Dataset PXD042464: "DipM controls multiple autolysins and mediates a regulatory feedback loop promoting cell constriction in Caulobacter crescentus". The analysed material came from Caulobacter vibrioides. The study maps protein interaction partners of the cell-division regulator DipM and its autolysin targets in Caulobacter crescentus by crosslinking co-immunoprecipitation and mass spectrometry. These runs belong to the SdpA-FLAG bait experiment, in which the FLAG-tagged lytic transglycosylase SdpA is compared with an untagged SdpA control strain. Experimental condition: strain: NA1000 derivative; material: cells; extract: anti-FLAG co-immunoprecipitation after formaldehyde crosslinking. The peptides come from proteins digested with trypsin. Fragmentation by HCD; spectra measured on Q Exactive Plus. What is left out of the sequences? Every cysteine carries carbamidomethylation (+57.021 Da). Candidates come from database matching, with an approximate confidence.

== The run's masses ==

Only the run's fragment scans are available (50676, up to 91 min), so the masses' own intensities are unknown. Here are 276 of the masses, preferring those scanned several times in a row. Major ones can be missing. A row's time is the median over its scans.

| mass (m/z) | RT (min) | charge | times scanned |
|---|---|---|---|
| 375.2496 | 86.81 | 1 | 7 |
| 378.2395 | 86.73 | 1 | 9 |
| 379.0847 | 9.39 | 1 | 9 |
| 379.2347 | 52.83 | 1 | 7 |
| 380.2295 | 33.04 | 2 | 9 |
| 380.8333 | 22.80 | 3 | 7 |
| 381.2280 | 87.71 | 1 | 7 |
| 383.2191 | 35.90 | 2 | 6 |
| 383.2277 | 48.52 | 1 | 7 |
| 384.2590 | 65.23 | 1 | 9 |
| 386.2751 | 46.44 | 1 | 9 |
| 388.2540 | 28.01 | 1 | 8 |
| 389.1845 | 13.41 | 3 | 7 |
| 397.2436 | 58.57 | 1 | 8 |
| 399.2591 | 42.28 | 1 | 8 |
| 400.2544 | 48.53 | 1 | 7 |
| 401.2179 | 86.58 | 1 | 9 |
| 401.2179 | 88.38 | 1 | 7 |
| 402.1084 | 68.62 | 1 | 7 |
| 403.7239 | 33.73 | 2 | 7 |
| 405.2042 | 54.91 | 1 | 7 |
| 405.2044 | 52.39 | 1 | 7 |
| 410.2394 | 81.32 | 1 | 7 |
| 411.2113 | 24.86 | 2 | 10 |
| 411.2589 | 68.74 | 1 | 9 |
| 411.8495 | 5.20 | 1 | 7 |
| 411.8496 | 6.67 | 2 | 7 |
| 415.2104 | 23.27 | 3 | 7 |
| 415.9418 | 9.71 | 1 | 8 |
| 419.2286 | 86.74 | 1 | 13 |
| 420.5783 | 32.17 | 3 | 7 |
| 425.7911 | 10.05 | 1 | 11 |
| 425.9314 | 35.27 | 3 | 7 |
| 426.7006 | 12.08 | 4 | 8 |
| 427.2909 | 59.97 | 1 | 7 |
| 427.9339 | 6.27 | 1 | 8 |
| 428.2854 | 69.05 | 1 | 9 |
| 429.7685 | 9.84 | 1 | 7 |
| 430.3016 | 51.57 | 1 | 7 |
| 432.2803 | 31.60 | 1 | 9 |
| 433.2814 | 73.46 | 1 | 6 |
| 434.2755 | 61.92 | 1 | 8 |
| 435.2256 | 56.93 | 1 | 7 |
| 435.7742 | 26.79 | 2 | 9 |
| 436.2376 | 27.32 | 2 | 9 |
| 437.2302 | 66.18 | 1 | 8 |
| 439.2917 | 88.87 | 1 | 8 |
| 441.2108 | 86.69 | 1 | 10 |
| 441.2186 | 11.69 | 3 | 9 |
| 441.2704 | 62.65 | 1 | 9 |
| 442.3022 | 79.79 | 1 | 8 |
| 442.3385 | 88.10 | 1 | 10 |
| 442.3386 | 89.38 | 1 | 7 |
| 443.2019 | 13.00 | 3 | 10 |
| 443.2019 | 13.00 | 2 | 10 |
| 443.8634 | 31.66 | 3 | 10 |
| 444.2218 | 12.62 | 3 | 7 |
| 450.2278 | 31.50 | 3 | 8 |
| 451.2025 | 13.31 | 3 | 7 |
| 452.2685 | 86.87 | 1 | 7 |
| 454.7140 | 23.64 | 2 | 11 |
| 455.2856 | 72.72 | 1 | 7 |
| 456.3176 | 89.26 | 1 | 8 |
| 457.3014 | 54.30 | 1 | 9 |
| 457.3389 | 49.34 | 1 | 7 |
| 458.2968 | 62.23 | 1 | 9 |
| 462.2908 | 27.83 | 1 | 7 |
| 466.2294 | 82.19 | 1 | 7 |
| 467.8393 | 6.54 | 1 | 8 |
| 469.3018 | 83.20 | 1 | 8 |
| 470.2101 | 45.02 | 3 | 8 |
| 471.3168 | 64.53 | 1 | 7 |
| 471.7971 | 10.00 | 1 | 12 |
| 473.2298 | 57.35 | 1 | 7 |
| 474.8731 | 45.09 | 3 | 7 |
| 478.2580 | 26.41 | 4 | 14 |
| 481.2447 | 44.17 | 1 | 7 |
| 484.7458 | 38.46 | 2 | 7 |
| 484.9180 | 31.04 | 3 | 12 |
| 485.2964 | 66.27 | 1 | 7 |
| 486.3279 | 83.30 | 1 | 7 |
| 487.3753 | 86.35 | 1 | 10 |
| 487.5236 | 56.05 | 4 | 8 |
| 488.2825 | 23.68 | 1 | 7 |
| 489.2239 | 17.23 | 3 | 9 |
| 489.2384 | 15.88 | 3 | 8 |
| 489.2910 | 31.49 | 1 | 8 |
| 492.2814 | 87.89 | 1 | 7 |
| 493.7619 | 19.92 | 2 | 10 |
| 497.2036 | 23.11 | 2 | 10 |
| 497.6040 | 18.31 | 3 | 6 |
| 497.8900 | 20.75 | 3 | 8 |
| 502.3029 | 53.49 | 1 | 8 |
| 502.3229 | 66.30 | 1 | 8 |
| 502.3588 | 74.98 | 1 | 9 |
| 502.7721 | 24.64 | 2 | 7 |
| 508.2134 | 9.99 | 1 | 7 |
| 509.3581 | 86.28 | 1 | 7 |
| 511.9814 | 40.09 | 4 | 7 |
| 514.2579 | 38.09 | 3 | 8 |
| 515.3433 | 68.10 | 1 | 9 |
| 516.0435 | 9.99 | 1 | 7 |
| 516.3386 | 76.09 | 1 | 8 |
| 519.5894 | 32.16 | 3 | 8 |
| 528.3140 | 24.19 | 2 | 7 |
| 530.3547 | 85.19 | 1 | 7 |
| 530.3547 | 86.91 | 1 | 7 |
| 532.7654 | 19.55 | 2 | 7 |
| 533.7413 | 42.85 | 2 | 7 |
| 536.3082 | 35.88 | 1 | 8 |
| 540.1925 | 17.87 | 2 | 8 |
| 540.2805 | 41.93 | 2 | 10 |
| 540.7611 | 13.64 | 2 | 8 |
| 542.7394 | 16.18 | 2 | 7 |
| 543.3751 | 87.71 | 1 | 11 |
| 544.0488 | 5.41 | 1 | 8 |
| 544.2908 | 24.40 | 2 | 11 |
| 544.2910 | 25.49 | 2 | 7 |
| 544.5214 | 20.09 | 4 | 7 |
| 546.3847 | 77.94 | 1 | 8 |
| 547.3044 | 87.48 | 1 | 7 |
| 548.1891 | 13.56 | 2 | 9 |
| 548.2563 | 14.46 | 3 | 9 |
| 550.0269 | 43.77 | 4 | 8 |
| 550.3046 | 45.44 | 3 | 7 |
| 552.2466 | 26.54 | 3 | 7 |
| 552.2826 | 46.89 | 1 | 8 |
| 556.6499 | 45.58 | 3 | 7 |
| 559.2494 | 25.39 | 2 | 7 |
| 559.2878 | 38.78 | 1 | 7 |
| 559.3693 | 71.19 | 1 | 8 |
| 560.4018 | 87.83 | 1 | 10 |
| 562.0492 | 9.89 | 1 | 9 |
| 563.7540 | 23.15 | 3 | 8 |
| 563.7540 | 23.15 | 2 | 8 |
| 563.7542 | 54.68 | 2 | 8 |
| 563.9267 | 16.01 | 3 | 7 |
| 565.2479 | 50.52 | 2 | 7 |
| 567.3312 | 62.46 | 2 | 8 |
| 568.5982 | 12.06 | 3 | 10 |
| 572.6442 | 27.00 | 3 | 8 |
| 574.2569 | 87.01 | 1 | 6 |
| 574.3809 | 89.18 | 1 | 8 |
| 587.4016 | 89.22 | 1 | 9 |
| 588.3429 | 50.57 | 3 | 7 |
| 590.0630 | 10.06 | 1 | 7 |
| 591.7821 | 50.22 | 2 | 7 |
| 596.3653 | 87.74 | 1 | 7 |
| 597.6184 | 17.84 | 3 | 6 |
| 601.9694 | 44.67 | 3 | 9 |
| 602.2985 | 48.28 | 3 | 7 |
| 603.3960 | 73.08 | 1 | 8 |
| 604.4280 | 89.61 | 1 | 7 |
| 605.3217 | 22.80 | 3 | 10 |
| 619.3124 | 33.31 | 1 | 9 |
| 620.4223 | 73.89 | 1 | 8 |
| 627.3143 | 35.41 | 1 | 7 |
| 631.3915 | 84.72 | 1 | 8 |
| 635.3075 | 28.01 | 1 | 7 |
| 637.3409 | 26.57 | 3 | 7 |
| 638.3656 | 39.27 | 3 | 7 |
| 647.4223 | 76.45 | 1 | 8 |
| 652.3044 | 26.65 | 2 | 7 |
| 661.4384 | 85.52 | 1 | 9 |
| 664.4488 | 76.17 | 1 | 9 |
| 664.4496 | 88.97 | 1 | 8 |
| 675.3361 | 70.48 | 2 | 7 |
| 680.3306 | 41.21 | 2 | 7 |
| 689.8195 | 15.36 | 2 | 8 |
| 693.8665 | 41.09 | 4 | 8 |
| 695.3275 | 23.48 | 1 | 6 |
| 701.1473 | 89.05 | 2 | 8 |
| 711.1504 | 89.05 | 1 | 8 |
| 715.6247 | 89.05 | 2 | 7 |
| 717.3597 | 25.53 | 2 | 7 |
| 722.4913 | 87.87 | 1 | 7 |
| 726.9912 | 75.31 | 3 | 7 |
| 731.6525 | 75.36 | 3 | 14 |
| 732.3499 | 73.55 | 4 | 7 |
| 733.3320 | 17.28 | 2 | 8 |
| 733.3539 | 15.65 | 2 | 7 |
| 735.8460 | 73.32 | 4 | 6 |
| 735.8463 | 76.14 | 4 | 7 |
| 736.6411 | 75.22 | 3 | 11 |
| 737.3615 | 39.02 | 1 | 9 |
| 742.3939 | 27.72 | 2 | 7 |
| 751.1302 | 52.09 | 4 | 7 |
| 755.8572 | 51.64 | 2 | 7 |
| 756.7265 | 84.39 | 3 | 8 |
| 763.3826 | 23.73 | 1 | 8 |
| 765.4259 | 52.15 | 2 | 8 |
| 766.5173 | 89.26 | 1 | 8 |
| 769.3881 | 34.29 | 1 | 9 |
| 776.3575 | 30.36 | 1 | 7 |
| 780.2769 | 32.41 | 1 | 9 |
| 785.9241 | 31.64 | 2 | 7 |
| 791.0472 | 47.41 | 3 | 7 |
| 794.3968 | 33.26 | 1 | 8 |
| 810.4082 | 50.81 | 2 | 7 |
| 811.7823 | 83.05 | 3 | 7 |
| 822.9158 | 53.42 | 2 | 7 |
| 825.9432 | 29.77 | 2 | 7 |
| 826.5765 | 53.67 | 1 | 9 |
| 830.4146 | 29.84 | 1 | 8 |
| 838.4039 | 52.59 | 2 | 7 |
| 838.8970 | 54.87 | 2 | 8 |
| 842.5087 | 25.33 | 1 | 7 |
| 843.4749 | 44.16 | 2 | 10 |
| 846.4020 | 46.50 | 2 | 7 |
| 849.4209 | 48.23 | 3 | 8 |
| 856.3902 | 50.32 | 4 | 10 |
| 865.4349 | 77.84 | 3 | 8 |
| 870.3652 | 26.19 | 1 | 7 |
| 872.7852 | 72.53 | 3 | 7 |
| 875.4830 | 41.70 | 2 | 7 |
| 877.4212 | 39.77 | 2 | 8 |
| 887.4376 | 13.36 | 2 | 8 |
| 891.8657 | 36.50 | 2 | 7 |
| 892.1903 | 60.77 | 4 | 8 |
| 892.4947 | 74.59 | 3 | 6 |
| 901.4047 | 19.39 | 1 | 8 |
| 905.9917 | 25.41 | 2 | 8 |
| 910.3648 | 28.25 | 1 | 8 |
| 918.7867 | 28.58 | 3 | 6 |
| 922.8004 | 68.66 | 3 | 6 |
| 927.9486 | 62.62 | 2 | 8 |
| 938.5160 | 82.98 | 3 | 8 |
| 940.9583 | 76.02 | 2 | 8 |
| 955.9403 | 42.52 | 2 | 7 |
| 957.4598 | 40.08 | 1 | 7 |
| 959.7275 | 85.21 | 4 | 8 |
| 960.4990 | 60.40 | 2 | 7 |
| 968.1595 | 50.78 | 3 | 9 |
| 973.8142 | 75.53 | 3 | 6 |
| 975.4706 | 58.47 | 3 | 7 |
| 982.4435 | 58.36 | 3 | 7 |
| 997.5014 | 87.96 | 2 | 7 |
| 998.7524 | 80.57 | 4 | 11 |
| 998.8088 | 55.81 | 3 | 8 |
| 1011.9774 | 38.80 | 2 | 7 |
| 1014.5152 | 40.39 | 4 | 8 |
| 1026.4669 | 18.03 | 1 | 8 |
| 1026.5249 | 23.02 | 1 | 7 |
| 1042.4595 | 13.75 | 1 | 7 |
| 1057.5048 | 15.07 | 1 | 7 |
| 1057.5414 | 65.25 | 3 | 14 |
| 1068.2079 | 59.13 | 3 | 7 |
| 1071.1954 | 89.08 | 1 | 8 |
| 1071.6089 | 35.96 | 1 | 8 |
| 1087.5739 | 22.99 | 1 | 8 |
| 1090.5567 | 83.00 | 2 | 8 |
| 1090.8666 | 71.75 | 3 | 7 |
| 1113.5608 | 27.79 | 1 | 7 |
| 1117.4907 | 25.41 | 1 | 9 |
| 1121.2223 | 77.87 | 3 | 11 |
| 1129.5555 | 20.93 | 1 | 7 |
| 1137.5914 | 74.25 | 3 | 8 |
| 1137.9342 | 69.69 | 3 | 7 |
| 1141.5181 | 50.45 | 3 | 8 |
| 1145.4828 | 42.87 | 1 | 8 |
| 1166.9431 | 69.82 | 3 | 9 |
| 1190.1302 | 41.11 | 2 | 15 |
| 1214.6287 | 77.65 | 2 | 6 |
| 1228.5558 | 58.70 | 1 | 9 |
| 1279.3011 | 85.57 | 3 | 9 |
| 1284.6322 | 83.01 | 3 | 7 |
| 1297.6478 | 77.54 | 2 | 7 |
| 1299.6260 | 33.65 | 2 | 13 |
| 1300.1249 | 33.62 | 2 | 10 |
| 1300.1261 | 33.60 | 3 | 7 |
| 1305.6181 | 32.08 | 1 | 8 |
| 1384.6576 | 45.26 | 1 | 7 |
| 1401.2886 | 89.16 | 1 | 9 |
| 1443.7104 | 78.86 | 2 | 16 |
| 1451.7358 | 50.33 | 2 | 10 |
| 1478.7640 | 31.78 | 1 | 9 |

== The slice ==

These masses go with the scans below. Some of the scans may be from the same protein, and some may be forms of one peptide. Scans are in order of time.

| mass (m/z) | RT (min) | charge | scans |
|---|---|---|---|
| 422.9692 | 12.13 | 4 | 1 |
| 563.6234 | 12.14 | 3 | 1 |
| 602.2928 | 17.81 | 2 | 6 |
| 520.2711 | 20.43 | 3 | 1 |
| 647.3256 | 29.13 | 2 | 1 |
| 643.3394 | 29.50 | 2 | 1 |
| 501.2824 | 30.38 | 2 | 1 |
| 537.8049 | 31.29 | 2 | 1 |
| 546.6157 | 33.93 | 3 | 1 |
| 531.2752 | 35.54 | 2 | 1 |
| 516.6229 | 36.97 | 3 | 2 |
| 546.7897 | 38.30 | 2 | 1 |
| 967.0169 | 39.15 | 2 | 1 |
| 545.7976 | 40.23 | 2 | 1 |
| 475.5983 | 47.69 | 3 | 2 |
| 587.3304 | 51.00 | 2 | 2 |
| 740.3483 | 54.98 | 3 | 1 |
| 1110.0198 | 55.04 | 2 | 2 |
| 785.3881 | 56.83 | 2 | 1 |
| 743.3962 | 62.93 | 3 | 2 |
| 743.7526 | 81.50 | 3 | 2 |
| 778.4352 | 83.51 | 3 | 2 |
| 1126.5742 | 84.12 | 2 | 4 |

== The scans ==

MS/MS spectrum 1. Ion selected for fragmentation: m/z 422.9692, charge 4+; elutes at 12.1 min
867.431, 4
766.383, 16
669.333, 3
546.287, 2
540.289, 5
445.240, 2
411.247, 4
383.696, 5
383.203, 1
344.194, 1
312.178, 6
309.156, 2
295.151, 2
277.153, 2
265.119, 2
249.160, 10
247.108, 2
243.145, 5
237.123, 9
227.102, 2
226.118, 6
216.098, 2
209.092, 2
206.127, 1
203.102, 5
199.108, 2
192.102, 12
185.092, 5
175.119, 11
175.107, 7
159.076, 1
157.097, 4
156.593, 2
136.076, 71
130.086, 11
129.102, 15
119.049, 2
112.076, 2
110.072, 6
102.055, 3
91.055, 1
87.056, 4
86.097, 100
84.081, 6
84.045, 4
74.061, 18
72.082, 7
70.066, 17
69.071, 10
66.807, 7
What each peak is:
m/z 175.12: y(1) +R
m/z 312.18: y(2) +H
m/z 156.59: y(2)++
m/z 411.25: y(3) +V
m/z 206.13: y(3)++
m/z 540.29: y(4) +E
m/z 669.33: y(5) +E
m/z 766.38: y(6) +P
m/z 383.70: y(6)++
m/z 867.43: y(7) +T
m/z 277.15: b(2) +IY
m/z 295.15: y(2)-NH3
m/z 546.29: y(9)-H2O++
m/z 249.16: a(2)
m/z 175.11: TT-CO internal
m/z 185.09: TT-H2O internal
m/z 199.11: TP internal
m/z 203.10: TT internal
m/z 209.09: PE-H2O internal
m/z 216.10: TN internal
m/z 227.10: PE internal
m/z 237.12: YT-CO internal
m/z 243.15: NK internal
m/z 247.11: YT-H2O internal
m/z 265.12: YT internal
m/z 344.19: TNK internal
m/z 445.24: TTNK internal
m/z 70.07: Imm-P
m/z 72.08: Imm-V
m/z 74.06: Imm-T
m/z 84.05: Imm-E-H2O
m/z 84.08: Imm-K-NH3
m/z 86.10: Imm-L/I
m/z 87.06: Imm-N
m/z 102.06: Imm-E
m/z 110.07: Imm-H
m/z 136.08: Imm-Y
Likeliest peptide: IYTTTNKTPEEVHR
Reliability: very strong
Protein: DUF885 domain-containing protein (CCNA_03148, A0A0H3CAV8)

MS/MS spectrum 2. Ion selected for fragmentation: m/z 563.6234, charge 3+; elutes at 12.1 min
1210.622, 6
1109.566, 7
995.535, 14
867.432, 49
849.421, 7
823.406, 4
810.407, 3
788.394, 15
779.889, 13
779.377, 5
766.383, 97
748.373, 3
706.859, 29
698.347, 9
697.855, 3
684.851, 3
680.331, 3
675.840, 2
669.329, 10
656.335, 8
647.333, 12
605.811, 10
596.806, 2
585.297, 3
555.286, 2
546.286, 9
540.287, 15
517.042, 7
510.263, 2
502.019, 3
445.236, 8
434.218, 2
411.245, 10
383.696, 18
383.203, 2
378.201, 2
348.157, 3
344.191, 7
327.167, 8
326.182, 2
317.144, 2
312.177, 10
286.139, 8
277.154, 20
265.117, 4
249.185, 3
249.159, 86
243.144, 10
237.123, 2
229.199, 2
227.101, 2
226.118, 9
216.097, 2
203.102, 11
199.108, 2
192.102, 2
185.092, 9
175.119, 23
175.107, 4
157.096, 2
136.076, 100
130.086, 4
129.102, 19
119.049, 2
The same neutral mass as scan 1, at another charge and at about the same time. Shared peaks include that scan's y(1), y(2), y(3), y(4), y(5), y(6), y(6)++ and y(7).
What each peak is:
m/z 175.12: y(1) +R
m/z 312.18: y(2) +H
m/z 411.25: y(3) +V
m/z 540.29: y(4) +E
m/z 669.33: y(5) +E
m/z 766.38: y(6) +P
m/z 383.70: y(6)++
m/z 867.43: y(7) +T
m/z 434.22: y(7)++
m/z 995.54: y(8) +K
m/z 1109.57: y(9) +N
m/z 555.29: y(9)++
m/z 1210.62: y(10) +T
m/z 605.81: y(10)++
m/z 656.34: y(11)++ +T
m/z 706.86: y(12)++ +T
m/z 788.39: y(13)++ +Y
m/z 277.15: b(2) +IY
m/z 378.20: b(3) +T
m/z 748.37: y(6)-H2O
m/z 849.42: y(7)-H2O
m/z 546.29: y(9)-H2O++
m/z 596.81: y(10)-H2O++
m/z 647.33: y(11)-H2O++
m/z 697.86: y(12)-H2O++
m/z 698.35: y(12)-NH3++
m/z 779.38: y(13)-H2O++
m/z 249.16: a(2)
m/z 175.11: TT-CO internal
m/z 185.09: TT-H2O internal
m/z 199.11: TP internal
m/z 203.10: TT internal
m/z 216.10: TN internal
m/z 227.10: PE internal
m/z 237.12: YT-CO internal
m/z 243.14: NK internal
m/z 265.12: YT internal
m/z 317.14: TTN internal
m/z 326.18: TNK-H2O internal
m/z 344.19: TNK internal
m/z 445.24: TTNK internal
m/z 136.08: Imm-Y
Likeliest peptide: IYTTTNKTPEEVHR
Reliability: very strong
Protein: DUF885 domain-containing protein (CCNA_03148, A0A0H3CAV8)

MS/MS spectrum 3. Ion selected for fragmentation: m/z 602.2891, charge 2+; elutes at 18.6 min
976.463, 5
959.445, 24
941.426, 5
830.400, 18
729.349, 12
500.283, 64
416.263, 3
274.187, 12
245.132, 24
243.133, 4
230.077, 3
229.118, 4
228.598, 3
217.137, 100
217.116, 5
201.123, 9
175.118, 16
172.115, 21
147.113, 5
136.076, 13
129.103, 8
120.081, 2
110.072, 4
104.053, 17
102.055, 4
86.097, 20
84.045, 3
What each peak is:
m/z 175.12: y(1) +R
m/z 274.19: y(2) +V
m/z 500.28: y(4) +PE
m/z 729.35: y(7) +GGD
m/z 830.40: y(8) +T
m/z 959.45: y(9) +E
m/z 245.13: b(2) +MI
m/z 941.43: y(9)-H2O
m/z 217.14: a(2)
m/z 201.12: EV-CO internal
m/z 229.12: EV internal
m/z 230.08: GGD internal
m/z 243.13: IE internal
m/z 84.05: Imm-E-H2O
m/z 86.10: Imm-L/I
m/z 102.06: Imm-E
m/z 104.05: Imm-M
Likeliest peptide: MIETGGDPEVR
Reliability: very strong
Protein: DUF885 domain-containing protein (CCNA_03148, A0A0H3CAV8)

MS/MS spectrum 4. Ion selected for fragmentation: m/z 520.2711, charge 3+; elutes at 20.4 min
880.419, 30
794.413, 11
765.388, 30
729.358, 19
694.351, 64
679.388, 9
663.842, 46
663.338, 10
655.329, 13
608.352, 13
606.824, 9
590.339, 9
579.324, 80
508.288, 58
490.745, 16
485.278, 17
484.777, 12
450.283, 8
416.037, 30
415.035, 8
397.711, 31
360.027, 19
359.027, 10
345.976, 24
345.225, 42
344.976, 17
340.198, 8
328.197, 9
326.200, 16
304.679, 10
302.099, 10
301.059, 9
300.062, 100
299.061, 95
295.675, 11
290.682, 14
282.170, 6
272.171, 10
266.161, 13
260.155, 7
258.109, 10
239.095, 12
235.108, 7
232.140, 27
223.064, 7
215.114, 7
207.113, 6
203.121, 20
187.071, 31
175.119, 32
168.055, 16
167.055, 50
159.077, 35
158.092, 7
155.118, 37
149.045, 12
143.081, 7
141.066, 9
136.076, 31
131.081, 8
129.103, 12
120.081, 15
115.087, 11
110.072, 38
What each peak is:
m/z 175.12: y(1) +R
m/z 232.14: y(2) +G
m/z 345.23: y(3) +L
m/z 508.29: y(4) +Y
m/z 579.32: y(5) +A
m/z 694.35: y(6) +D
m/z 765.39: y(7) +A
m/z 880.42: y(8) +D
m/z 266.16: b(2) +HK
m/z 450.28: b(4) +IA
m/z 608.35: b(6) +SA
m/z 304.68: b(6)++
m/z 679.39: b(7) +A
m/z 340.20: b(7)++
m/z 794.41: b(8) +D
m/z 397.71: b(8)++
m/z 490.75: b(10)++ +AD
m/z 158.09: y(1)-NH3
m/z 215.11: y(2)-NH3
m/z 328.20: y(3)-NH3
m/z 260.16: b(5)-H2O++
m/z 590.34: b(6)-H2O
m/z 295.68: b(6)-H2O++
m/z 655.33: b(13)-H2O++
m/z 115.09: AA-CO internal
m/z 131.08: AS-CO internal
m/z 141.07: AS-H2O internal
m/z 143.08: AA internal
m/z 159.08: AS internal
m/z 187.07: AD internal
m/z 207.11: AY-CO internal
m/z 235.11: AY internal
m/z 258.11: AAD internal
m/z 302.10: DAD internal
m/z 110.07: Imm-H
m/z 136.08: Imm-Y
Likeliest peptide: HKIASAADADAYLGR
Reliability: very strong
Protein: DUF885 domain-containing protein (CCNA_03148, A0A0H3CAV8)

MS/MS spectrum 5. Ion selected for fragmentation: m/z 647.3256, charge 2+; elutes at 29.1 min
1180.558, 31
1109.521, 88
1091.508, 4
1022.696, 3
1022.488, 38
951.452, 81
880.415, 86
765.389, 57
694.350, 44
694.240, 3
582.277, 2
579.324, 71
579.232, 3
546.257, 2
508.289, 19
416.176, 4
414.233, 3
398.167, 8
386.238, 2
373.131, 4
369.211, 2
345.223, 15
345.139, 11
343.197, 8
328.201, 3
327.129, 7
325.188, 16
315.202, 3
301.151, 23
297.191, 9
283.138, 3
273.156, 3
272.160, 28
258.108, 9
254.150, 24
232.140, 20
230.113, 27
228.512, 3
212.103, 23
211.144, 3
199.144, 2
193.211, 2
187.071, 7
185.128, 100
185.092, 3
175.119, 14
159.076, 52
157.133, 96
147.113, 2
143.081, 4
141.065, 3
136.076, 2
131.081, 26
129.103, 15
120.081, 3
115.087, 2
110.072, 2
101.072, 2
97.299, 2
Relative to scan 4, the neutral mass is about 265.15 Da lighter. Shared peaks include that scan's y(1), y(2), y(3), y(4), y(5), y(6), y(7) and y(8). Moved by the same mass: that scan's b(4) to 185.13 (b(2) here), b(6) to 343.20 (b(4) here), b(7) to 414.23 (b(5) here).
What each peak is:
m/z 175.12: y(1) +R
m/z 232.14: y(2) +G
m/z 345.22: y(3) +L
m/z 508.29: y(4) +Y
m/z 579.32: y(5) +A
m/z 694.35: y(6) +D
m/z 765.39: y(7) +A
m/z 880.42: y(8) +D
m/z 951.45: y(9) +A
m/z 1022.49: y(10) +A
m/z 1109.52: y(11) +S
m/z 1180.56: y(12) +A
m/z 185.13: b(2) +IA
m/z 272.16: b(3) +S
m/z 343.20: b(4) +A
m/z 414.23: b(5) +A
m/z 328.20: y(3)-NH3
m/z 1091.51: y(11)-H2O
m/z 546.26: y(11)-H2O++
m/z 254.15: b(3)-H2O
m/z 325.19: b(4)-H2O
m/z 157.13: a(2)
m/z 315.20: a(4)
m/z 386.24: a(5)
m/z 115.09: AA-CO internal
m/z 131.08: AS-CO internal
m/z 141.07: AS-H2O internal
m/z 143.08: AA internal
m/z 159.08: AS internal
m/z 187.07: AD internal
m/z 212.10: ASA-H2O internal
m/z 230.11: ASA internal
m/z 258.11: AAD internal
m/z 301.15: ASAA internal
m/z 345.14: SAAD internal
m/z 136.08: Imm-Y
Likeliest peptide: IASAADADAYLGR
Reliability: very strong
Protein: DUF885 domain-containing protein (CCNA_03148, A0A0H3CAV8)

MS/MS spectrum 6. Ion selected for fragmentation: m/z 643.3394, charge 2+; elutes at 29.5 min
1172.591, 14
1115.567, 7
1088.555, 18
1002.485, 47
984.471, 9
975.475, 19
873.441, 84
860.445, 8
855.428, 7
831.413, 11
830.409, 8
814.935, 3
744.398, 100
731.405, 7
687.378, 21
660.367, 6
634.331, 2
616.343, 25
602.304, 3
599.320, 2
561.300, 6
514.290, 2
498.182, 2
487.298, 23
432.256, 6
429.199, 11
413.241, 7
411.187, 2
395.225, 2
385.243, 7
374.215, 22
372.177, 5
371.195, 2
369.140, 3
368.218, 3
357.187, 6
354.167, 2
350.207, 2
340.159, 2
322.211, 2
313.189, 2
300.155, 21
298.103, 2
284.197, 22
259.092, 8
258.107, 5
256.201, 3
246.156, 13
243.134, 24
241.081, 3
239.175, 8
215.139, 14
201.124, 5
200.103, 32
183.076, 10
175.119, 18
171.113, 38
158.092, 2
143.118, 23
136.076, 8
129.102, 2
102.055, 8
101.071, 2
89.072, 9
What each peak is:
m/z 175.12: y(1) +R
m/z 246.16: y(2) +A
m/z 374.22: y(3) +Q
m/z 487.30: y(4) +I
m/z 616.34: y(5) +E
m/z 687.38: y(6) +A
m/z 744.40: y(7) +G
m/z 873.44: y(8) +E
m/z 1002.49: y(9) +E
m/z 1115.57: y(10) +L
m/z 1172.59: y(11) +G
m/z 171.11: b(2) +LG
m/z 284.20: b(3) +L
m/z 413.24: b(4) +E
m/z 158.09: y(1)-NH3
m/z 357.19: y(3)-NH3
m/z 599.32: y(5)-NH3
m/z 855.43: y(8)-H2O
m/z 984.47: y(9)-H2O
m/z 395.23: b(4)-H2O
m/z 143.12: a(2)
m/z 256.20: a(3)
m/z 385.24: a(4)
m/z 634.33: precursor-H2O++
m/z 200.10: QA internal
m/z 215.14: LE-CO internal
m/z 241.08: EE-H2O internal
m/z 243.13: LE internal
m/z 258.11: EGA internal
m/z 259.09: EE internal
m/z 300.16: GLE internal
m/z 313.19: IQA internal
m/z 354.17: LEE-H2O internal
m/z 371.20: EIQ internal
m/z 372.18: LEE internal
m/z 429.20: GLEE internal
m/z 101.07: Imm-Q
m/z 102.06: Imm-E
Likeliest peptide: LGLEEGAEIQAR
Reliability: very strong
Protein: DUF885 domain-containing protein (CCNA_03148, A0A0H3CAV8)

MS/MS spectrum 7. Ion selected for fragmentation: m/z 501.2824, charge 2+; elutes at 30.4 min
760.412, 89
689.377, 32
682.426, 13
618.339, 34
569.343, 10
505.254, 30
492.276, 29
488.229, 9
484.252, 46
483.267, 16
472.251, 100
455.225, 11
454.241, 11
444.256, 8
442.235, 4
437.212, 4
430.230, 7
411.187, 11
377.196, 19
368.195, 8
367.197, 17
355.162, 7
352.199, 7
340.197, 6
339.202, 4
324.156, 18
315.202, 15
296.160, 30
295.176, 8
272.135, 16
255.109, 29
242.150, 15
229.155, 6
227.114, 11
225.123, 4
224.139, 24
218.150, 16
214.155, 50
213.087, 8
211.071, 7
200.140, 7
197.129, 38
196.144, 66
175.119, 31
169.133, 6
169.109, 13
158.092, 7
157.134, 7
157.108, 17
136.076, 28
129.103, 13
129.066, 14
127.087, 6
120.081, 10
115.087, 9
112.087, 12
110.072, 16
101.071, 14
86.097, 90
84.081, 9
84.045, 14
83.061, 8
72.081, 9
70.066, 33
What each peak is:
m/z 175.12: y(1) +R
m/z 377.20: y(3) +AM
m/z 505.25: y(4) +Q
m/z 618.34: y(5) +L
m/z 689.38: y(6) +A
m/z 760.41: y(7) +A
m/z 242.15: b(2) +QI
m/z 157.11: y(1)-H2O
m/z 158.09: y(1)-NH3
m/z 488.23: y(4)-NH3
m/z 224.14: b(2)-H2O
m/z 225.12: b(2)-NH3
m/z 295.18: b(3)-H2O
m/z 296.16: b(3)-NH3
m/z 367.20: b(4)-NH3
m/z 101.07: a(1)
m/z 214.16: a(2)
m/z 492.28: precursor-H2O++
m/z 84.05: Imm-Q-NH3
m/z 86.10: Imm-L/I
m/z 112.09: Imm-R-NH3
Likeliest peptide: QIAALQAMR
Reliability: very strong
Protein: DUF885 domain-containing protein (CCNA_03148, A0A0H3CAV8)

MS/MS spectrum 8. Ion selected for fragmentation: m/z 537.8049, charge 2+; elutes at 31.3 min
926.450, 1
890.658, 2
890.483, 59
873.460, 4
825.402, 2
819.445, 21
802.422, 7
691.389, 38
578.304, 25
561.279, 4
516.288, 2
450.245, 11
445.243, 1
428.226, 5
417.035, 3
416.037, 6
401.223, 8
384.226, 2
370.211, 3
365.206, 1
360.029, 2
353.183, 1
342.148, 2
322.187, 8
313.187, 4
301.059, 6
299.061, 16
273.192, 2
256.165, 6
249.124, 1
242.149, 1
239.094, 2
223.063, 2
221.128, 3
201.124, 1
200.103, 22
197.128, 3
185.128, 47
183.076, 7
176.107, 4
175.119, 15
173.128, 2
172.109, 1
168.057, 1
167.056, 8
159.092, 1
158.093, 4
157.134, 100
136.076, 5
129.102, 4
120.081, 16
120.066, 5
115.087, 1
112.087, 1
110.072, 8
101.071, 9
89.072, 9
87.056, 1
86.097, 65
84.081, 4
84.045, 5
What each peak is:
m/z 175.12: y(1) +R
m/z 322.19: y(2) +F
m/z 450.25: y(3) +Q
m/z 578.30: y(4) +Q
m/z 691.39: y(5) +L
m/z 819.45: y(6) +Q
m/z 890.48: y(7) +A
m/z 185.13: b(2) +AI
m/z 256.17: b(3) +A
m/z 384.23: b(4) +Q
m/z 158.09: y(1)-NH3
m/z 561.28: y(4)-NH3
m/z 802.42: y(6)-NH3
m/z 873.46: y(7)-NH3
m/z 157.13: a(2)
m/z 172.11: AQ-CO internal
m/z 200.10: AQ internal
m/z 242.15: QL internal
m/z 313.19: IAQ internal
m/z 370.21: QLQ internal
m/z 84.05: Imm-Q-NH3
m/z 86.10: Imm-L/I
m/z 101.07: Imm-Q
m/z 112.09: Imm-R-NH3
m/z 120.08: Imm-F
Likeliest peptide: AIAQLQQFR
Reliability: very strong
Protein: DUF885 domain-containing protein (CCNA_03148, A0A0H3CAV8)

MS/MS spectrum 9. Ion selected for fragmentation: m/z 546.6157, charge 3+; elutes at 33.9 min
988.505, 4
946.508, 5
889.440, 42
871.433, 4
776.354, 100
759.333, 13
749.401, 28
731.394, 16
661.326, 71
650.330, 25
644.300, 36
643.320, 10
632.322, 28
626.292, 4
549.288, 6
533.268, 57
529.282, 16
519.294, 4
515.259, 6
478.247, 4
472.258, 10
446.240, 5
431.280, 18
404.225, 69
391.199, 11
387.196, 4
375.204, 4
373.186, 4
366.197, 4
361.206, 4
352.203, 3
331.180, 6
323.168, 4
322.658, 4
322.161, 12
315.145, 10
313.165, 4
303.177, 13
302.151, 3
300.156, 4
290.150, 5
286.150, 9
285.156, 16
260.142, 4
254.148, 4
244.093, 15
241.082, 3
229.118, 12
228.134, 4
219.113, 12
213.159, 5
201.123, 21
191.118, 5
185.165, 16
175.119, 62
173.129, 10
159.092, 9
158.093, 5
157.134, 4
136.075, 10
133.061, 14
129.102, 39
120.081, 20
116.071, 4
What each peak is:
m/z 175.12: y(1) +R
m/z 303.18: y(2) +Q
m/z 404.23: y(3) +T
m/z 533.27: y(4) +E
m/z 661.33: y(5) +Q
m/z 776.35: y(6) +D
m/z 889.44: y(7) +L
m/z 988.51: y(8) +V
m/z 260.14: b(2) +MK
m/z 331.18: b(3) +A
m/z 478.25: b(4) +F
m/z 549.29: b(5) +A
m/z 650.33: b(6) +T
m/z 749.40: b(7) +V
m/z 375.20: b(7)++
m/z 158.09: y(1)-NH3
m/z 286.15: y(2)-NH3
m/z 387.20: y(3)-NH3
m/z 515.26: y(4)-H2O
m/z 643.32: y(5)-H2O
m/z 644.30: y(5)-NH3
m/z 322.16: y(5)-H2O++
m/z 759.33: y(6)-NH3
m/z 871.43: y(7)-H2O
m/z 632.32: b(6)-H2O
m/z 731.39: b(7)-H2O
m/z 366.20: b(7)-H2O++
m/z 173.13: TV-CO internal
m/z 185.17: VL-CO internal
m/z 191.12: AF-CO internal
m/z 201.12: TV internal
m/z 213.16: VL internal
m/z 219.11: AF internal
m/z 229.12: LD internal
m/z 244.09: DQ internal
m/z 290.15: AFA internal
m/z 391.20: AFAT internal
m/z 120.08: Imm-F
Likeliest peptide: MKAFATVLDQETQR
Reliability: very strong
Protein: DUF885 domain-containing protein (CCNA_03148, A0A0H3CAV8)

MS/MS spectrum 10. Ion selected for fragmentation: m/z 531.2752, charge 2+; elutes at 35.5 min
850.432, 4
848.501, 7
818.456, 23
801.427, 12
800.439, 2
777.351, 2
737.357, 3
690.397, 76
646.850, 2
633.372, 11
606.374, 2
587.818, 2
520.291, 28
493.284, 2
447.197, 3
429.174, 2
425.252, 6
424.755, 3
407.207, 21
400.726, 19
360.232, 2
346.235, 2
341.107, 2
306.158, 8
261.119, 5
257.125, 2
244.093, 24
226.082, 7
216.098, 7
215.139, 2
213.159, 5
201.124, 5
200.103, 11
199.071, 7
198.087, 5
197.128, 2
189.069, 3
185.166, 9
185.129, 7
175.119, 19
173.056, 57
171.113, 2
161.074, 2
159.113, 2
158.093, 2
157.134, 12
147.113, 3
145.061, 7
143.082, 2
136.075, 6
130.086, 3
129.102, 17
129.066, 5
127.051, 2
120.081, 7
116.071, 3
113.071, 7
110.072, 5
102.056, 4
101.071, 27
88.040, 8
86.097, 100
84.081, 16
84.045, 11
What each peak is:
m/z 175.12: y(1) +R
m/z 306.16: y(2) +M
m/z 407.21: y(3) +T
m/z 520.29: y(4) +L
m/z 633.37: y(5) +L
m/z 690.40: y(6) +G
m/z 818.46: y(7) +Q
m/z 173.06: b(2) +DG
m/z 244.09: b(3) +A
m/z 429.17: b(5) +QG
m/z 158.09: y(1)-NH3
m/z 800.44: y(7)-H2O
m/z 801.43: y(7)-NH3
m/z 400.73: y(7)-H2O++
m/z 226.08: b(3)-H2O
m/z 88.04: a(1)
m/z 145.06: a(2)
m/z 216.10: a(3)
m/z 129.07: GA internal
m/z 171.11: GL internal
m/z 197.13: LT-H2O internal
m/z 200.10: AQ internal
m/z 215.14: LT internal
m/z 257.13: GAQ internal
m/z 84.05: Imm-Q-NH3
m/z 86.10: Imm-L/I
m/z 101.07: Imm-Q
Likeliest peptide: DGAQGLLTMR
Reliability: very strong
Protein: Protein-glutamate methylesterase/protein-glutamine glutaminase 1 (cheB1, O87717)

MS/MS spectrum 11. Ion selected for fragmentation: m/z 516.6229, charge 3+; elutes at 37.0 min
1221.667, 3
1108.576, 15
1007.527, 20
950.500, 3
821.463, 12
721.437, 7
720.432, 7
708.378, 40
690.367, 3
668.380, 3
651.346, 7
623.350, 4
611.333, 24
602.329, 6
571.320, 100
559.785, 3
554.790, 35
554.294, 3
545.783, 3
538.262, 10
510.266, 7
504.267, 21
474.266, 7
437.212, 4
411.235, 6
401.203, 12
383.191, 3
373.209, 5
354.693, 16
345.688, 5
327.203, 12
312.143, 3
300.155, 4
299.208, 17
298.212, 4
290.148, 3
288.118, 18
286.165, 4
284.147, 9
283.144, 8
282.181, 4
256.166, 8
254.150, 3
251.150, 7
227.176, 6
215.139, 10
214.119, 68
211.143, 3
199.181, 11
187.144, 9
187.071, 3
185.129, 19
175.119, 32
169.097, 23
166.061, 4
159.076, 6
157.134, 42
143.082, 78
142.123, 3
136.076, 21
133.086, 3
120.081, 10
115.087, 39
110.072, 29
What each peak is:
m/z 175.12: y(1) +R
m/z 290.15: y(2) +D
m/z 474.27: y(4) +AL
m/z 571.32: y(5) +P
m/z 286.17: y(5)++
m/z 708.38: y(6) +H
m/z 354.69: y(6)++
m/z 821.46: y(7) +I
m/z 411.24: y(7)++
m/z 950.50: y(8) +E
m/z 1007.53: y(9) +G
m/z 504.27: y(9)++
m/z 1108.58: y(10) +T
m/z 554.79: y(10)++
m/z 1221.67: y(11) +L
m/z 611.33: y(11)++
m/z 143.08: b(2) +AA
m/z 214.12: b(3) +A
m/z 327.20: b(4) +I
m/z 554.29: y(5)-NH3
m/z 690.37: y(6)-H2O
m/z 345.69: y(6)-H2O++
m/z 545.78: y(10)-H2O++
m/z 602.33: y(11)-H2O++
m/z 115.09: a(2)
m/z 299.21: a(4)
m/z 157.13: AI-CO internal
m/z 159.08: TG internal
m/z 169.10: PA internal
m/z 185.13: AI internal
m/z 187.07: GE internal
m/z 187.14: LT-CO internal
m/z 199.18: IL-CO internal
m/z 215.14: LT internal
m/z 227.18: IL internal
m/z 251.15: IH internal
m/z 256.17: AAI internal
m/z 282.18: PAL internal
m/z 288.12: TGE internal
m/z 298.21: AIL internal
m/z 300.16: GEI internal
m/z 401.20: LTGE internal
m/z 437.21: GEIH internal
m/z 110.07: Imm-H
Likeliest peptide: AAAILTGEIHPALDR
Reliability: very strong
Protein: DUF885 domain-containing protein (CCNA_03148, A0A0H3CAV8)

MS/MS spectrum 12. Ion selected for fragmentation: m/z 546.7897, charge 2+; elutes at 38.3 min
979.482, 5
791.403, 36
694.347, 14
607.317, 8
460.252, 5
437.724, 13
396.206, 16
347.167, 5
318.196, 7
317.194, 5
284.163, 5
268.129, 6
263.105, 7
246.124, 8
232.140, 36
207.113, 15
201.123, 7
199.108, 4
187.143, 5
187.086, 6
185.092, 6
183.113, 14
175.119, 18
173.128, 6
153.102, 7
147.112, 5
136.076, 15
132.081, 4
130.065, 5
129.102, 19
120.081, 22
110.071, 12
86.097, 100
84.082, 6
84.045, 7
What each peak is:
m/z 175.12: y(1) +R
m/z 232.14: y(2) +G
m/z 347.17: y(3) +D
m/z 460.25: y(4) +L
m/z 607.32: y(5) +F
m/z 694.35: y(6) +S
m/z 791.40: y(7) +P
m/z 396.21: y(7)++
m/z 979.48: y(9) +ST
m/z 201.12: b(2) +IS
m/z 437.72: y(8)-H2O++
m/z 183.11: b(2)-H2O
m/z 284.16: b(3)-H2O
m/z 173.13: a(2)
m/z 185.09: PS internal
m/z 199.11: TP internal
m/z 86.10: Imm-L/I
m/z 120.08: Imm-F
Likeliest peptide: ISTPSFLDGR
Reliability: very strong
Protein: DUF885 domain-containing protein (CCNA_03148, A0A0H3CAV8)

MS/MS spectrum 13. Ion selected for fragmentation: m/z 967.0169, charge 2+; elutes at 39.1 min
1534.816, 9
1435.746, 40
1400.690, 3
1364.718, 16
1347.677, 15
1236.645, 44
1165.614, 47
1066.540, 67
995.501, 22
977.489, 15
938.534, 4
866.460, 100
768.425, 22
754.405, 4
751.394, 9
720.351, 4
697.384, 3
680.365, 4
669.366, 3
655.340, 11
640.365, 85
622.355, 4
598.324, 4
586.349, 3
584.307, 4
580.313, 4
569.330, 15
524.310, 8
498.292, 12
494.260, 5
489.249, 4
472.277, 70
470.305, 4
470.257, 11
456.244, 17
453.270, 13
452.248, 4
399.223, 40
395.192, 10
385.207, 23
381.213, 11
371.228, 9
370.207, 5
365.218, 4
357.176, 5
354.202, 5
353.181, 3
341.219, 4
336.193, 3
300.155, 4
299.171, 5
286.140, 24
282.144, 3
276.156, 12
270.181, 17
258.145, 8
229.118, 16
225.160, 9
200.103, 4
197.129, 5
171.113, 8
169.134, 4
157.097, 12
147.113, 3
What each peak is:
m/z 147.11: y(1) +K
m/z 276.16: y(2) +E
m/z 472.28: y(4) +PV
m/z 640.37: y(6) +PA
m/z 866.46: y(8) +PE
m/z 995.50: y(9) +E
m/z 1066.54: y(10) +A
m/z 1165.61: y(11) +V
m/z 1236.65: y(12) +A
m/z 1364.72: y(13) +Q
m/z 1435.75: y(14) +A
m/z 1534.82: y(15) +V
m/z 171.11: b(2) +IG
m/z 270.18: b(3) +V
m/z 399.22: b(4) +E
m/z 498.29: b(5) +V
m/z 569.33: b(6) +A
m/z 697.38: b(7) +Q
m/z 768.43: b(8) +A
m/z 938.53: b(10) +VA
m/z 258.15: y(2)-H2O
m/z 622.36: y(6)-H2O
m/z 977.49: y(9)-H2O
m/z 489.25: y(9)-H2O++
m/z 1347.68: y(13)-NH3
m/z 381.21: b(4)-H2O
m/z 680.37: b(7)-NH3
m/z 751.39: b(8)-NH3
m/z 371.23: a(4)
m/z 157.10: GV internal
m/z 169.13: PV-CO internal
m/z 197.13: PV internal
m/z 200.10: AQ internal
m/z 229.12: VE internal
m/z 282.14: EVA-H2O internal
m/z 286.14: GVE internal
m/z 299.17: VAQ internal
m/z 300.16: EVA internal
m/z 365.22: PAPV internal
m/z 370.21: VAQA internal
m/z 385.21: GVEV internal
m/z 395.19: PEPA internal
m/z 494.26: PAPVE internal
Likeliest peptide: IGVEVAQAVAEPEPAPVEK
Reliability: very strong
Protein: Nucleoside-diphosphate-sugar epimerase (CCNA_02942, A0A0H3CAD1)

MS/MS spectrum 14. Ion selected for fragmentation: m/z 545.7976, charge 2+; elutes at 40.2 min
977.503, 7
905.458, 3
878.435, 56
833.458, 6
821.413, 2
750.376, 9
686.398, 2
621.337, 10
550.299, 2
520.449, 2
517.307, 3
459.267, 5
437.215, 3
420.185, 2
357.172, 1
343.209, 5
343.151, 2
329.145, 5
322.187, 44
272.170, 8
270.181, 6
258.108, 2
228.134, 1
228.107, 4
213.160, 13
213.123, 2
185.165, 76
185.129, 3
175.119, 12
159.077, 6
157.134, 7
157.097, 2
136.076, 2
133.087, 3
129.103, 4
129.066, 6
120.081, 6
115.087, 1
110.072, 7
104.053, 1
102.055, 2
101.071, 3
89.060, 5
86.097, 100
What each peak is:
m/z 175.12: y(1) +R
m/z 322.19: y(2) +F
m/z 437.22: y(3) +D
m/z 550.30: y(4) +L
m/z 621.34: y(5) +A
m/z 750.38: y(6) +E
m/z 821.41: y(7) +A
m/z 878.44: y(8) +G
m/z 977.50: y(9) +V
m/z 213.16: b(2) +IV
m/z 270.18: b(3) +G
m/z 420.19: y(3)-NH3
m/z 185.17: a(2)
m/z 101.07: GA-CO internal
m/z 129.07: GA internal
m/z 129.10: VG-CO internal
m/z 157.10: VG internal
m/z 157.13: AL-CO internal
m/z 185.13: AL internal
m/z 228.13: VGA internal
m/z 258.11: GAE internal
m/z 329.15: GAEA internal
m/z 86.10: Imm-L/I
m/z 102.06: Imm-E
m/z 120.08: Imm-F
Likeliest peptide: IVGAEALDFR
Reliability: very strong
Protein: Photosystem II stability/assembly factor-like protein (CCNA_00534, A0A0H3C720)

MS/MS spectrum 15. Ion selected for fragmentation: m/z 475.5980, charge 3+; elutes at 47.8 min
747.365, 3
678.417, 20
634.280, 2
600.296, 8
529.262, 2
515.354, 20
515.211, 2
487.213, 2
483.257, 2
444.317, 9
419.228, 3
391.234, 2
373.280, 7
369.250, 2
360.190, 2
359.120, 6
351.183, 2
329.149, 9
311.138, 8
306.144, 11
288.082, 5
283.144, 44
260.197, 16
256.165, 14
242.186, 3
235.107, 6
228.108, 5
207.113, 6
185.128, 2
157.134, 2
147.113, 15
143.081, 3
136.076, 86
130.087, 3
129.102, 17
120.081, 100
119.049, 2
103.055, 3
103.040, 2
What each peak is:
m/z 147.11: y(1) +K
m/z 260.20: y(2) +L
m/z 373.28: y(3) +L
m/z 444.32: y(4) +A
m/z 515.35: y(5) +A
m/z 678.42: y(6) +Y
m/z 242.19: b(2) +LK
m/z 529.26: b(5) +DGD
m/z 600.30: b(6) +A
m/z 747.37: b(7) +F
m/z 129.10: y(1)-H2O
m/z 130.09: y(1)-NH3
m/z 143.08: AA internal
m/z 157.13: AL-CO internal
m/z 185.13: AL internal
m/z 207.11: YA-CO internal
m/z 235.11: YA internal
m/z 256.17: AAL internal
m/z 283.14: FY-CO internal
m/z 288.08: DGD internal
m/z 306.14: YAA internal
m/z 311.14: FY internal
m/z 359.12: DGDA internal
m/z 369.25: AALL internal
m/z 419.23: YAAL internal
m/z 120.08: Imm-F
m/z 136.08: Imm-Y
Likeliest peptide: LKDGDAFYAALLK
Reliability: very strong
Protein: DUF885 domain-containing protein (CCNA_03148, A0A0H3CAV8)

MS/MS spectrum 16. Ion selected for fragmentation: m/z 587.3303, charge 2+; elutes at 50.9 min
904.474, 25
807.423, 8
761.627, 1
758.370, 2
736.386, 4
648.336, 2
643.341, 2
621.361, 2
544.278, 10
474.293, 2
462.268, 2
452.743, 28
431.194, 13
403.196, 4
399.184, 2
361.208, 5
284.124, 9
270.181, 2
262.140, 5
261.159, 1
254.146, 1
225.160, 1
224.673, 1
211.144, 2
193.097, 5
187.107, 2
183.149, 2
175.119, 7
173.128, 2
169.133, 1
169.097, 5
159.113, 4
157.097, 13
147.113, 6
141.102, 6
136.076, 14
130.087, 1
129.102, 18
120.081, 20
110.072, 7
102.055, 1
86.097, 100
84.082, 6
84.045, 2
What each peak is:
m/z 147.11: y(1) +K
m/z 262.14: y(2) +D
m/z 361.21: y(3) +V
m/z 474.29: y(4) +I
m/z 621.36: y(5) +F
m/z 736.39: y(6) +D
m/z 807.42: y(7) +A
m/z 904.47: y(8) +P
m/z 452.74: y(8)++
m/z 157.10: b(2) +GV
m/z 270.18: b(3) +I
m/z 130.09: y(1)-NH3
m/z 129.10: a(2)
m/z 141.10: PA-CO internal
m/z 169.10: PA internal
m/z 183.15: IP-CO internal
m/z 211.14: IP internal
m/z 261.16: FI internal
m/z 284.12: PAD internal
m/z 431.19: PADF internal
m/z 544.28: PADFI internal
m/z 643.34: PADFIV internal
m/z 84.08: Imm-K-NH3
m/z 86.10: Imm-L/I
m/z 120.08: Imm-F
Likeliest peptide: GVIPADFIVDK
Reliability: very strong
Protein: DUF885 domain-containing protein (CCNA_03148, A0A0H3CAV8)

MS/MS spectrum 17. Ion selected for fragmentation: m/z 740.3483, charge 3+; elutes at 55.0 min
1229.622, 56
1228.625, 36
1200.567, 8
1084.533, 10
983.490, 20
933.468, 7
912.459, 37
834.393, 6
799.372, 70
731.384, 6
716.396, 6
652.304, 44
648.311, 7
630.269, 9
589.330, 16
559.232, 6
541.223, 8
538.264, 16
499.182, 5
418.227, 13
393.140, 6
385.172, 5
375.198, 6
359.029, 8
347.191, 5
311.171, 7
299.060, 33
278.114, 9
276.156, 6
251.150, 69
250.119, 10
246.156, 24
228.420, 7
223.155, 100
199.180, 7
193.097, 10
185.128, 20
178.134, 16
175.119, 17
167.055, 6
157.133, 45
What each peak is:
m/z 175.12: y(1) +R
m/z 246.16: y(2) +A
m/z 375.20: y(3) +E
m/z 538.26: y(4) +Y
m/z 652.30: y(5) +N
m/z 799.37: y(6) +F
m/z 912.46: y(7) +L
m/z 983.49: y(8) +A
m/z 1084.53: y(9) +T
m/z 185.13: b(2) +AL
m/z 559.23: b(6)
m/z 630.27: b(7) +A
m/z 311.17: b(4)-H2O
m/z 541.22: b(6)-H2O
m/z 157.13: a(2)
m/z 250.12: NY-CO internal
m/z 278.11: NY internal
m/z 393.14: NYD internal
Likeliest peptide: ALSGDDAINYDTALFNYEAR
Reliability: very strong
Protein: DUF885 domain-containing protein (CCNA_03148, A0A0H3CAV8)
Another precursor seems to contribute: HITTFYGQLAAEK (2+, m/z 739.89): b(2) 251.15, y(2) 276.16, y(3) 347.19, y(4) 418.23, y(7) 716.40, y(11) 1228.63

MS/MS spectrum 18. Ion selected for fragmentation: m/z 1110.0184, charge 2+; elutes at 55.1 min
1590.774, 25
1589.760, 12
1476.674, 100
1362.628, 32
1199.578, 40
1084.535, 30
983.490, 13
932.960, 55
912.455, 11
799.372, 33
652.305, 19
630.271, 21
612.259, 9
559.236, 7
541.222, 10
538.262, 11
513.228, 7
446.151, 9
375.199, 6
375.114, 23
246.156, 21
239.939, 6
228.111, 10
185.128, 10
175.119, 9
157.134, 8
Same neutral mass as scan 17, at another charge and at about the same time. Recurring here: that scan's y(2), y(3), y(4), y(5), y(6), y(7), y(8) and y(9).
What each peak is:
m/z 175.12: y(1) +R
m/z 246.16: y(2) +A
m/z 375.20: y(3) +E
m/z 538.26: y(4) +Y
m/z 652.31: y(5) +N
m/z 799.37: y(6) +F
m/z 912.46: y(7) +L
m/z 983.49: y(8) +A
m/z 1084.54: y(9) +T
m/z 1199.58: y(10) +D
m/z 1362.63: y(11) +Y
m/z 1476.67: y(12) +N
m/z 1589.76: y(13) +I
m/z 185.13: b(2) +AL
m/z 559.24: b(6)
m/z 630.27: b(7) +A
m/z 541.22: b(6)-H2O
m/z 612.26: b(7)-H2O
m/z 157.13: a(2)
m/z 375.11: SGDD internal
Likeliest peptide: ALSGDDAINYDTALFNYEAR
Reliability: very strong
Protein: DUF885 domain-containing protein (CCNA_03148, A0A0H3CAV8)

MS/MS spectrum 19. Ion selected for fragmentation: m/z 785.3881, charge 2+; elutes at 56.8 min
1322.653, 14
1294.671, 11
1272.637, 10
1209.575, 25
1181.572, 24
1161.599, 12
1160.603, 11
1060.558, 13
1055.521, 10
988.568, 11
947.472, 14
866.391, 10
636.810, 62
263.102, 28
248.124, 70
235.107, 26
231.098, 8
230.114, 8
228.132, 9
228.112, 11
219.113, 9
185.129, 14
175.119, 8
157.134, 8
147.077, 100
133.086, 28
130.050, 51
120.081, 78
What each peak is:
m/z 147.08: y(1) +Q
m/z 248.12: y(2) +T
m/z 988.57: y(9)
m/z 1160.60: y(11) +GD
m/z 263.10: b(2) +FD
m/z 866.39: b(8)
m/z 1209.58: b(11) +PFV
m/z 1322.65: b(12) +L
m/z 130.05: y(1)-NH3
m/z 230.11: y(2)-H2O
m/z 231.10: y(2)-NH3
m/z 235.11: a(2)
m/z 1181.57: a(11)
m/z 120.08: Imm-F
m/z 1161.60: y(11) M+1
Likeliest peptide: FDFGDGARPFVLTQ
Reliability: very strong
Protein: DUF885 domain-containing protein (CCNA_03148, A0A0H3CAV8)

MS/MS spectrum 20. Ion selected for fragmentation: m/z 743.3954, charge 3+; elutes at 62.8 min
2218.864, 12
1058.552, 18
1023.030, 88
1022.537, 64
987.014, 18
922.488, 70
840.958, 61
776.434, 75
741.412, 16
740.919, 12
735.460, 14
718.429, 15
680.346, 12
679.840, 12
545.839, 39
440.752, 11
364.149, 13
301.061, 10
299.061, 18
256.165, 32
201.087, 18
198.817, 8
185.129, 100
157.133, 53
What each peak is:
m/z 735.46: y(6)
m/z 545.84: y(9)++ +LIE
m/z 740.92: y(12)++ +FQD
m/z 776.43: y(13)++ +A
m/z 840.96: y(14)++ +E
m/z 922.49: y(15)++ +Y
m/z 987.01: y(16)++ +E
m/z 1022.54: y(17)++ +A
m/z 185.13: b(2) +LA
m/z 256.17: b(3) +A
m/z 718.43: y(6)-NH3
m/z 157.13: a(2)
m/z 201.09: AE internal
m/z 364.15: AEY internal
m/z 1023.03: y(17)++ M+1
Likeliest peptide: LAAEYEAFQDLIEPLPRPR
Reliability: strong
Protein: Nucleoside-diphosphate-sugar epimerase (CCNA_02942, A0A0H3CAD1)

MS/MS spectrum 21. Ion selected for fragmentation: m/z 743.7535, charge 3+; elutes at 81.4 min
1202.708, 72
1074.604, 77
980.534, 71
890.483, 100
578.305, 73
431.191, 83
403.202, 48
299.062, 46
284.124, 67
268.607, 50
What each peak is:
m/z 578.31: y(4)
m/z 890.48: y(7) +AQL
m/z 1074.60: y(9) +AI
m/z 1202.71: y(10) +K
m/z 980.53: y(17)++
m/z 284.12: PAD internal
m/z 431.19: PADF internal
Likeliest peptide: GVIPADFIVDKAIAQLQQFR
Reliability: strong
Protein: DUF885 domain-containing protein (CCNA_03148, A0A0H3CAV8)

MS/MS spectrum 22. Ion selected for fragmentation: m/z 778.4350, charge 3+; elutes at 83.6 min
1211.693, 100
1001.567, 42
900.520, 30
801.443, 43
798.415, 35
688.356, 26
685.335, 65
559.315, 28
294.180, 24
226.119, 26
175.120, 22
What each peak is:
m/z 175.12: y(1) +R
m/z 559.32: y(5)
m/z 688.36: y(6) +E
m/z 801.44: y(7) +L
m/z 900.52: y(8) +V
m/z 1001.57: y(9) +T
m/z 1211.69: y(11) +PL
m/z 685.34: b(6)
m/z 798.42: b(7) +L
m/z 226.12: GPA internal
Likeliest peptide: FHDTALLVGPAPLTVLEGVLDR
Reliability: strong
Protein: DUF885 domain-containing protein (CCNA_03148, A0A0H3CAV8)

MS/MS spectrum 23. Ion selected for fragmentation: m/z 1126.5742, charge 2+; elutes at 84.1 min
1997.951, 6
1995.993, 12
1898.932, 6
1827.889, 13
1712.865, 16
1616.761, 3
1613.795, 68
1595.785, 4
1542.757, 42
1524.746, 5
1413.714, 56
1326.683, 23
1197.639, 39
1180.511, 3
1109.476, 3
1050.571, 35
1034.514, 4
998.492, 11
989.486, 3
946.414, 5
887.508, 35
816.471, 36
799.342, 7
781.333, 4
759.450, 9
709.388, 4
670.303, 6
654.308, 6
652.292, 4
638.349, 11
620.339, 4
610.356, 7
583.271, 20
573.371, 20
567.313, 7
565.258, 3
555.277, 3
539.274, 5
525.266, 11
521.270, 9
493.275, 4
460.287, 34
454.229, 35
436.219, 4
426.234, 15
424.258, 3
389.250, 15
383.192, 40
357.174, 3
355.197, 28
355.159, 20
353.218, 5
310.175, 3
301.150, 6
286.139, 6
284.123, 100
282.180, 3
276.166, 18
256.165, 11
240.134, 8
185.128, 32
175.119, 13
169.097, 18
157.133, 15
What each peak is: nothing assigned
Likeliest peptide: no reliable match
Part of the spectrum fits: ALAPADVAESEFYAGWIALTR (2+, m/z 1126.07): y(1) 175.12, b(2) 185.13, b(3) 256.17, y(2) 276.17, b(4) 353.22, y(3) 389.25, b(5) 424.26, y(4) 460.29, y(5) 573.37, b(7) 638.35, b(8) 709.39, y(6) 759.45, y(7) 816.47, y(8) 887.51, y(9) 1050.57, y(10) 1197.64, y(11) 1326.68, y(12) 1413.71, y(13) 1542.76, y(14) 1613.80, y(15) 1712.87, y(16) 1827.89, y(17) 1898.93, y(18) 1995.99

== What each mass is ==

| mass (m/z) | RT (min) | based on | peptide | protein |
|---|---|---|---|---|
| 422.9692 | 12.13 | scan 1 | IYTTTNKTPEEVHR | DUF885 domain-containing protein (A0A0H3CAV8) |
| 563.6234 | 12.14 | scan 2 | IYTTTNKTPEEVHR | DUF885 domain-containing protein (A0A0H3CAV8) |
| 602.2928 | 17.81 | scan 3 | MIETGGDPEVR | DUF885 domain-containing protein (A0A0H3CAV8) |
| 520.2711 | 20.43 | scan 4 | HKIASAADADAYLGR | DUF885 domain-containing protein (A0A0H3CAV8) |
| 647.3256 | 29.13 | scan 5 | IASAADADAYLGR | DUF885 domain-containing protein (A0A0H3CAV8) |
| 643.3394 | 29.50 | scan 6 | LGLEEGAEIQAR | DUF885 domain-containing protein (A0A0H3CAV8) |
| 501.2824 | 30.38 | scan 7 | QIAALQAMR | DUF885 domain-containing protein (A0A0H3CAV8) |
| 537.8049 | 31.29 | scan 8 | AIAQLQQFR | DUF885 domain-containing protein (A0A0H3CAV8) |
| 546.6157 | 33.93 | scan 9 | MKAFATVLDQETQR | DUF885 domain-containing protein (A0A0H3CAV8) |
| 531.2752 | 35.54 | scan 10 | DGAQGLLTMR | cheB1 |
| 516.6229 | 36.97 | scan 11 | AAAILTGEIHPALDR | DUF885 domain-containing protein (A0A0H3CAV8) |
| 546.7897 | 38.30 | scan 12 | ISTPSFLDGR | DUF885 domain-containing protein (A0A0H3CAV8) |
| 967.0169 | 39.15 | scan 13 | IGVEVAQAVAEPEPAPVEK | Nucleoside-diphosphate-sugar epimerase (A0A0H3CAD1) |
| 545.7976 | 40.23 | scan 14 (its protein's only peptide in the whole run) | IVGAEALDFR | Photosystem II stability/assembly factor-like protein (A0A0H3C720) (rests on one peptide) |
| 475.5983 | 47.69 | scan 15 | LKDGDAFYAALLK | DUF885 domain-containing protein (A0A0H3CAV8) |
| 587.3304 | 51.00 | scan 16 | GVIPADFIVDK | DUF885 domain-containing protein (A0A0H3CAV8) |
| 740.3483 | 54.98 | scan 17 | ALSGDDAINYDTALFNYEAR | DUF885 domain-containing protein (A0A0H3CAV8) |
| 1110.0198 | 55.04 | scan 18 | ALSGDDAINYDTALFNYEAR | DUF885 domain-containing protein (A0A0H3CAV8) |
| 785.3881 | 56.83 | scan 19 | FDFGDGARPFVLTQ | DUF885 domain-containing protein (A0A0H3CAV8) |
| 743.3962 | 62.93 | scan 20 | LAAEYEAFQDLIEPLPRPR | Nucleoside-diphosphate-sugar epimerase (A0A0H3CAD1) |
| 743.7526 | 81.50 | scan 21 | GVIPADFIVDKAIAQLQQFR | DUF885 domain-containing protein (A0A0H3CAV8) |
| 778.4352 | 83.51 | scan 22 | FHDTALLVGPAPLTVLEGVLDR | DUF885 domain-containing protein (A0A0H3CAV8) |
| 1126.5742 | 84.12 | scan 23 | not assigned | - |

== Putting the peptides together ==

- Scans 1, 2, 3, 4, 5, 6, 7, 8, 9, 11, 12, 15, 16, 17, 18, 19, 21 and 22: 16 peptides of DUF885 domain-containing protein (CCNA_03148, A0A0H3CAV8). These scans cover residues 100-119, 125-138, 144-182, 190-209, 236-259, 271-309, 518-528 and 573-594 of its 597 residues.
- Scans 13 and 20: 2 peptides of Nucleoside-diphosphate-sugar epimerase (CCNA_02942, A0A0H3CAD1). These scans cover residues 158-176 and 333-351 of its 389 residues.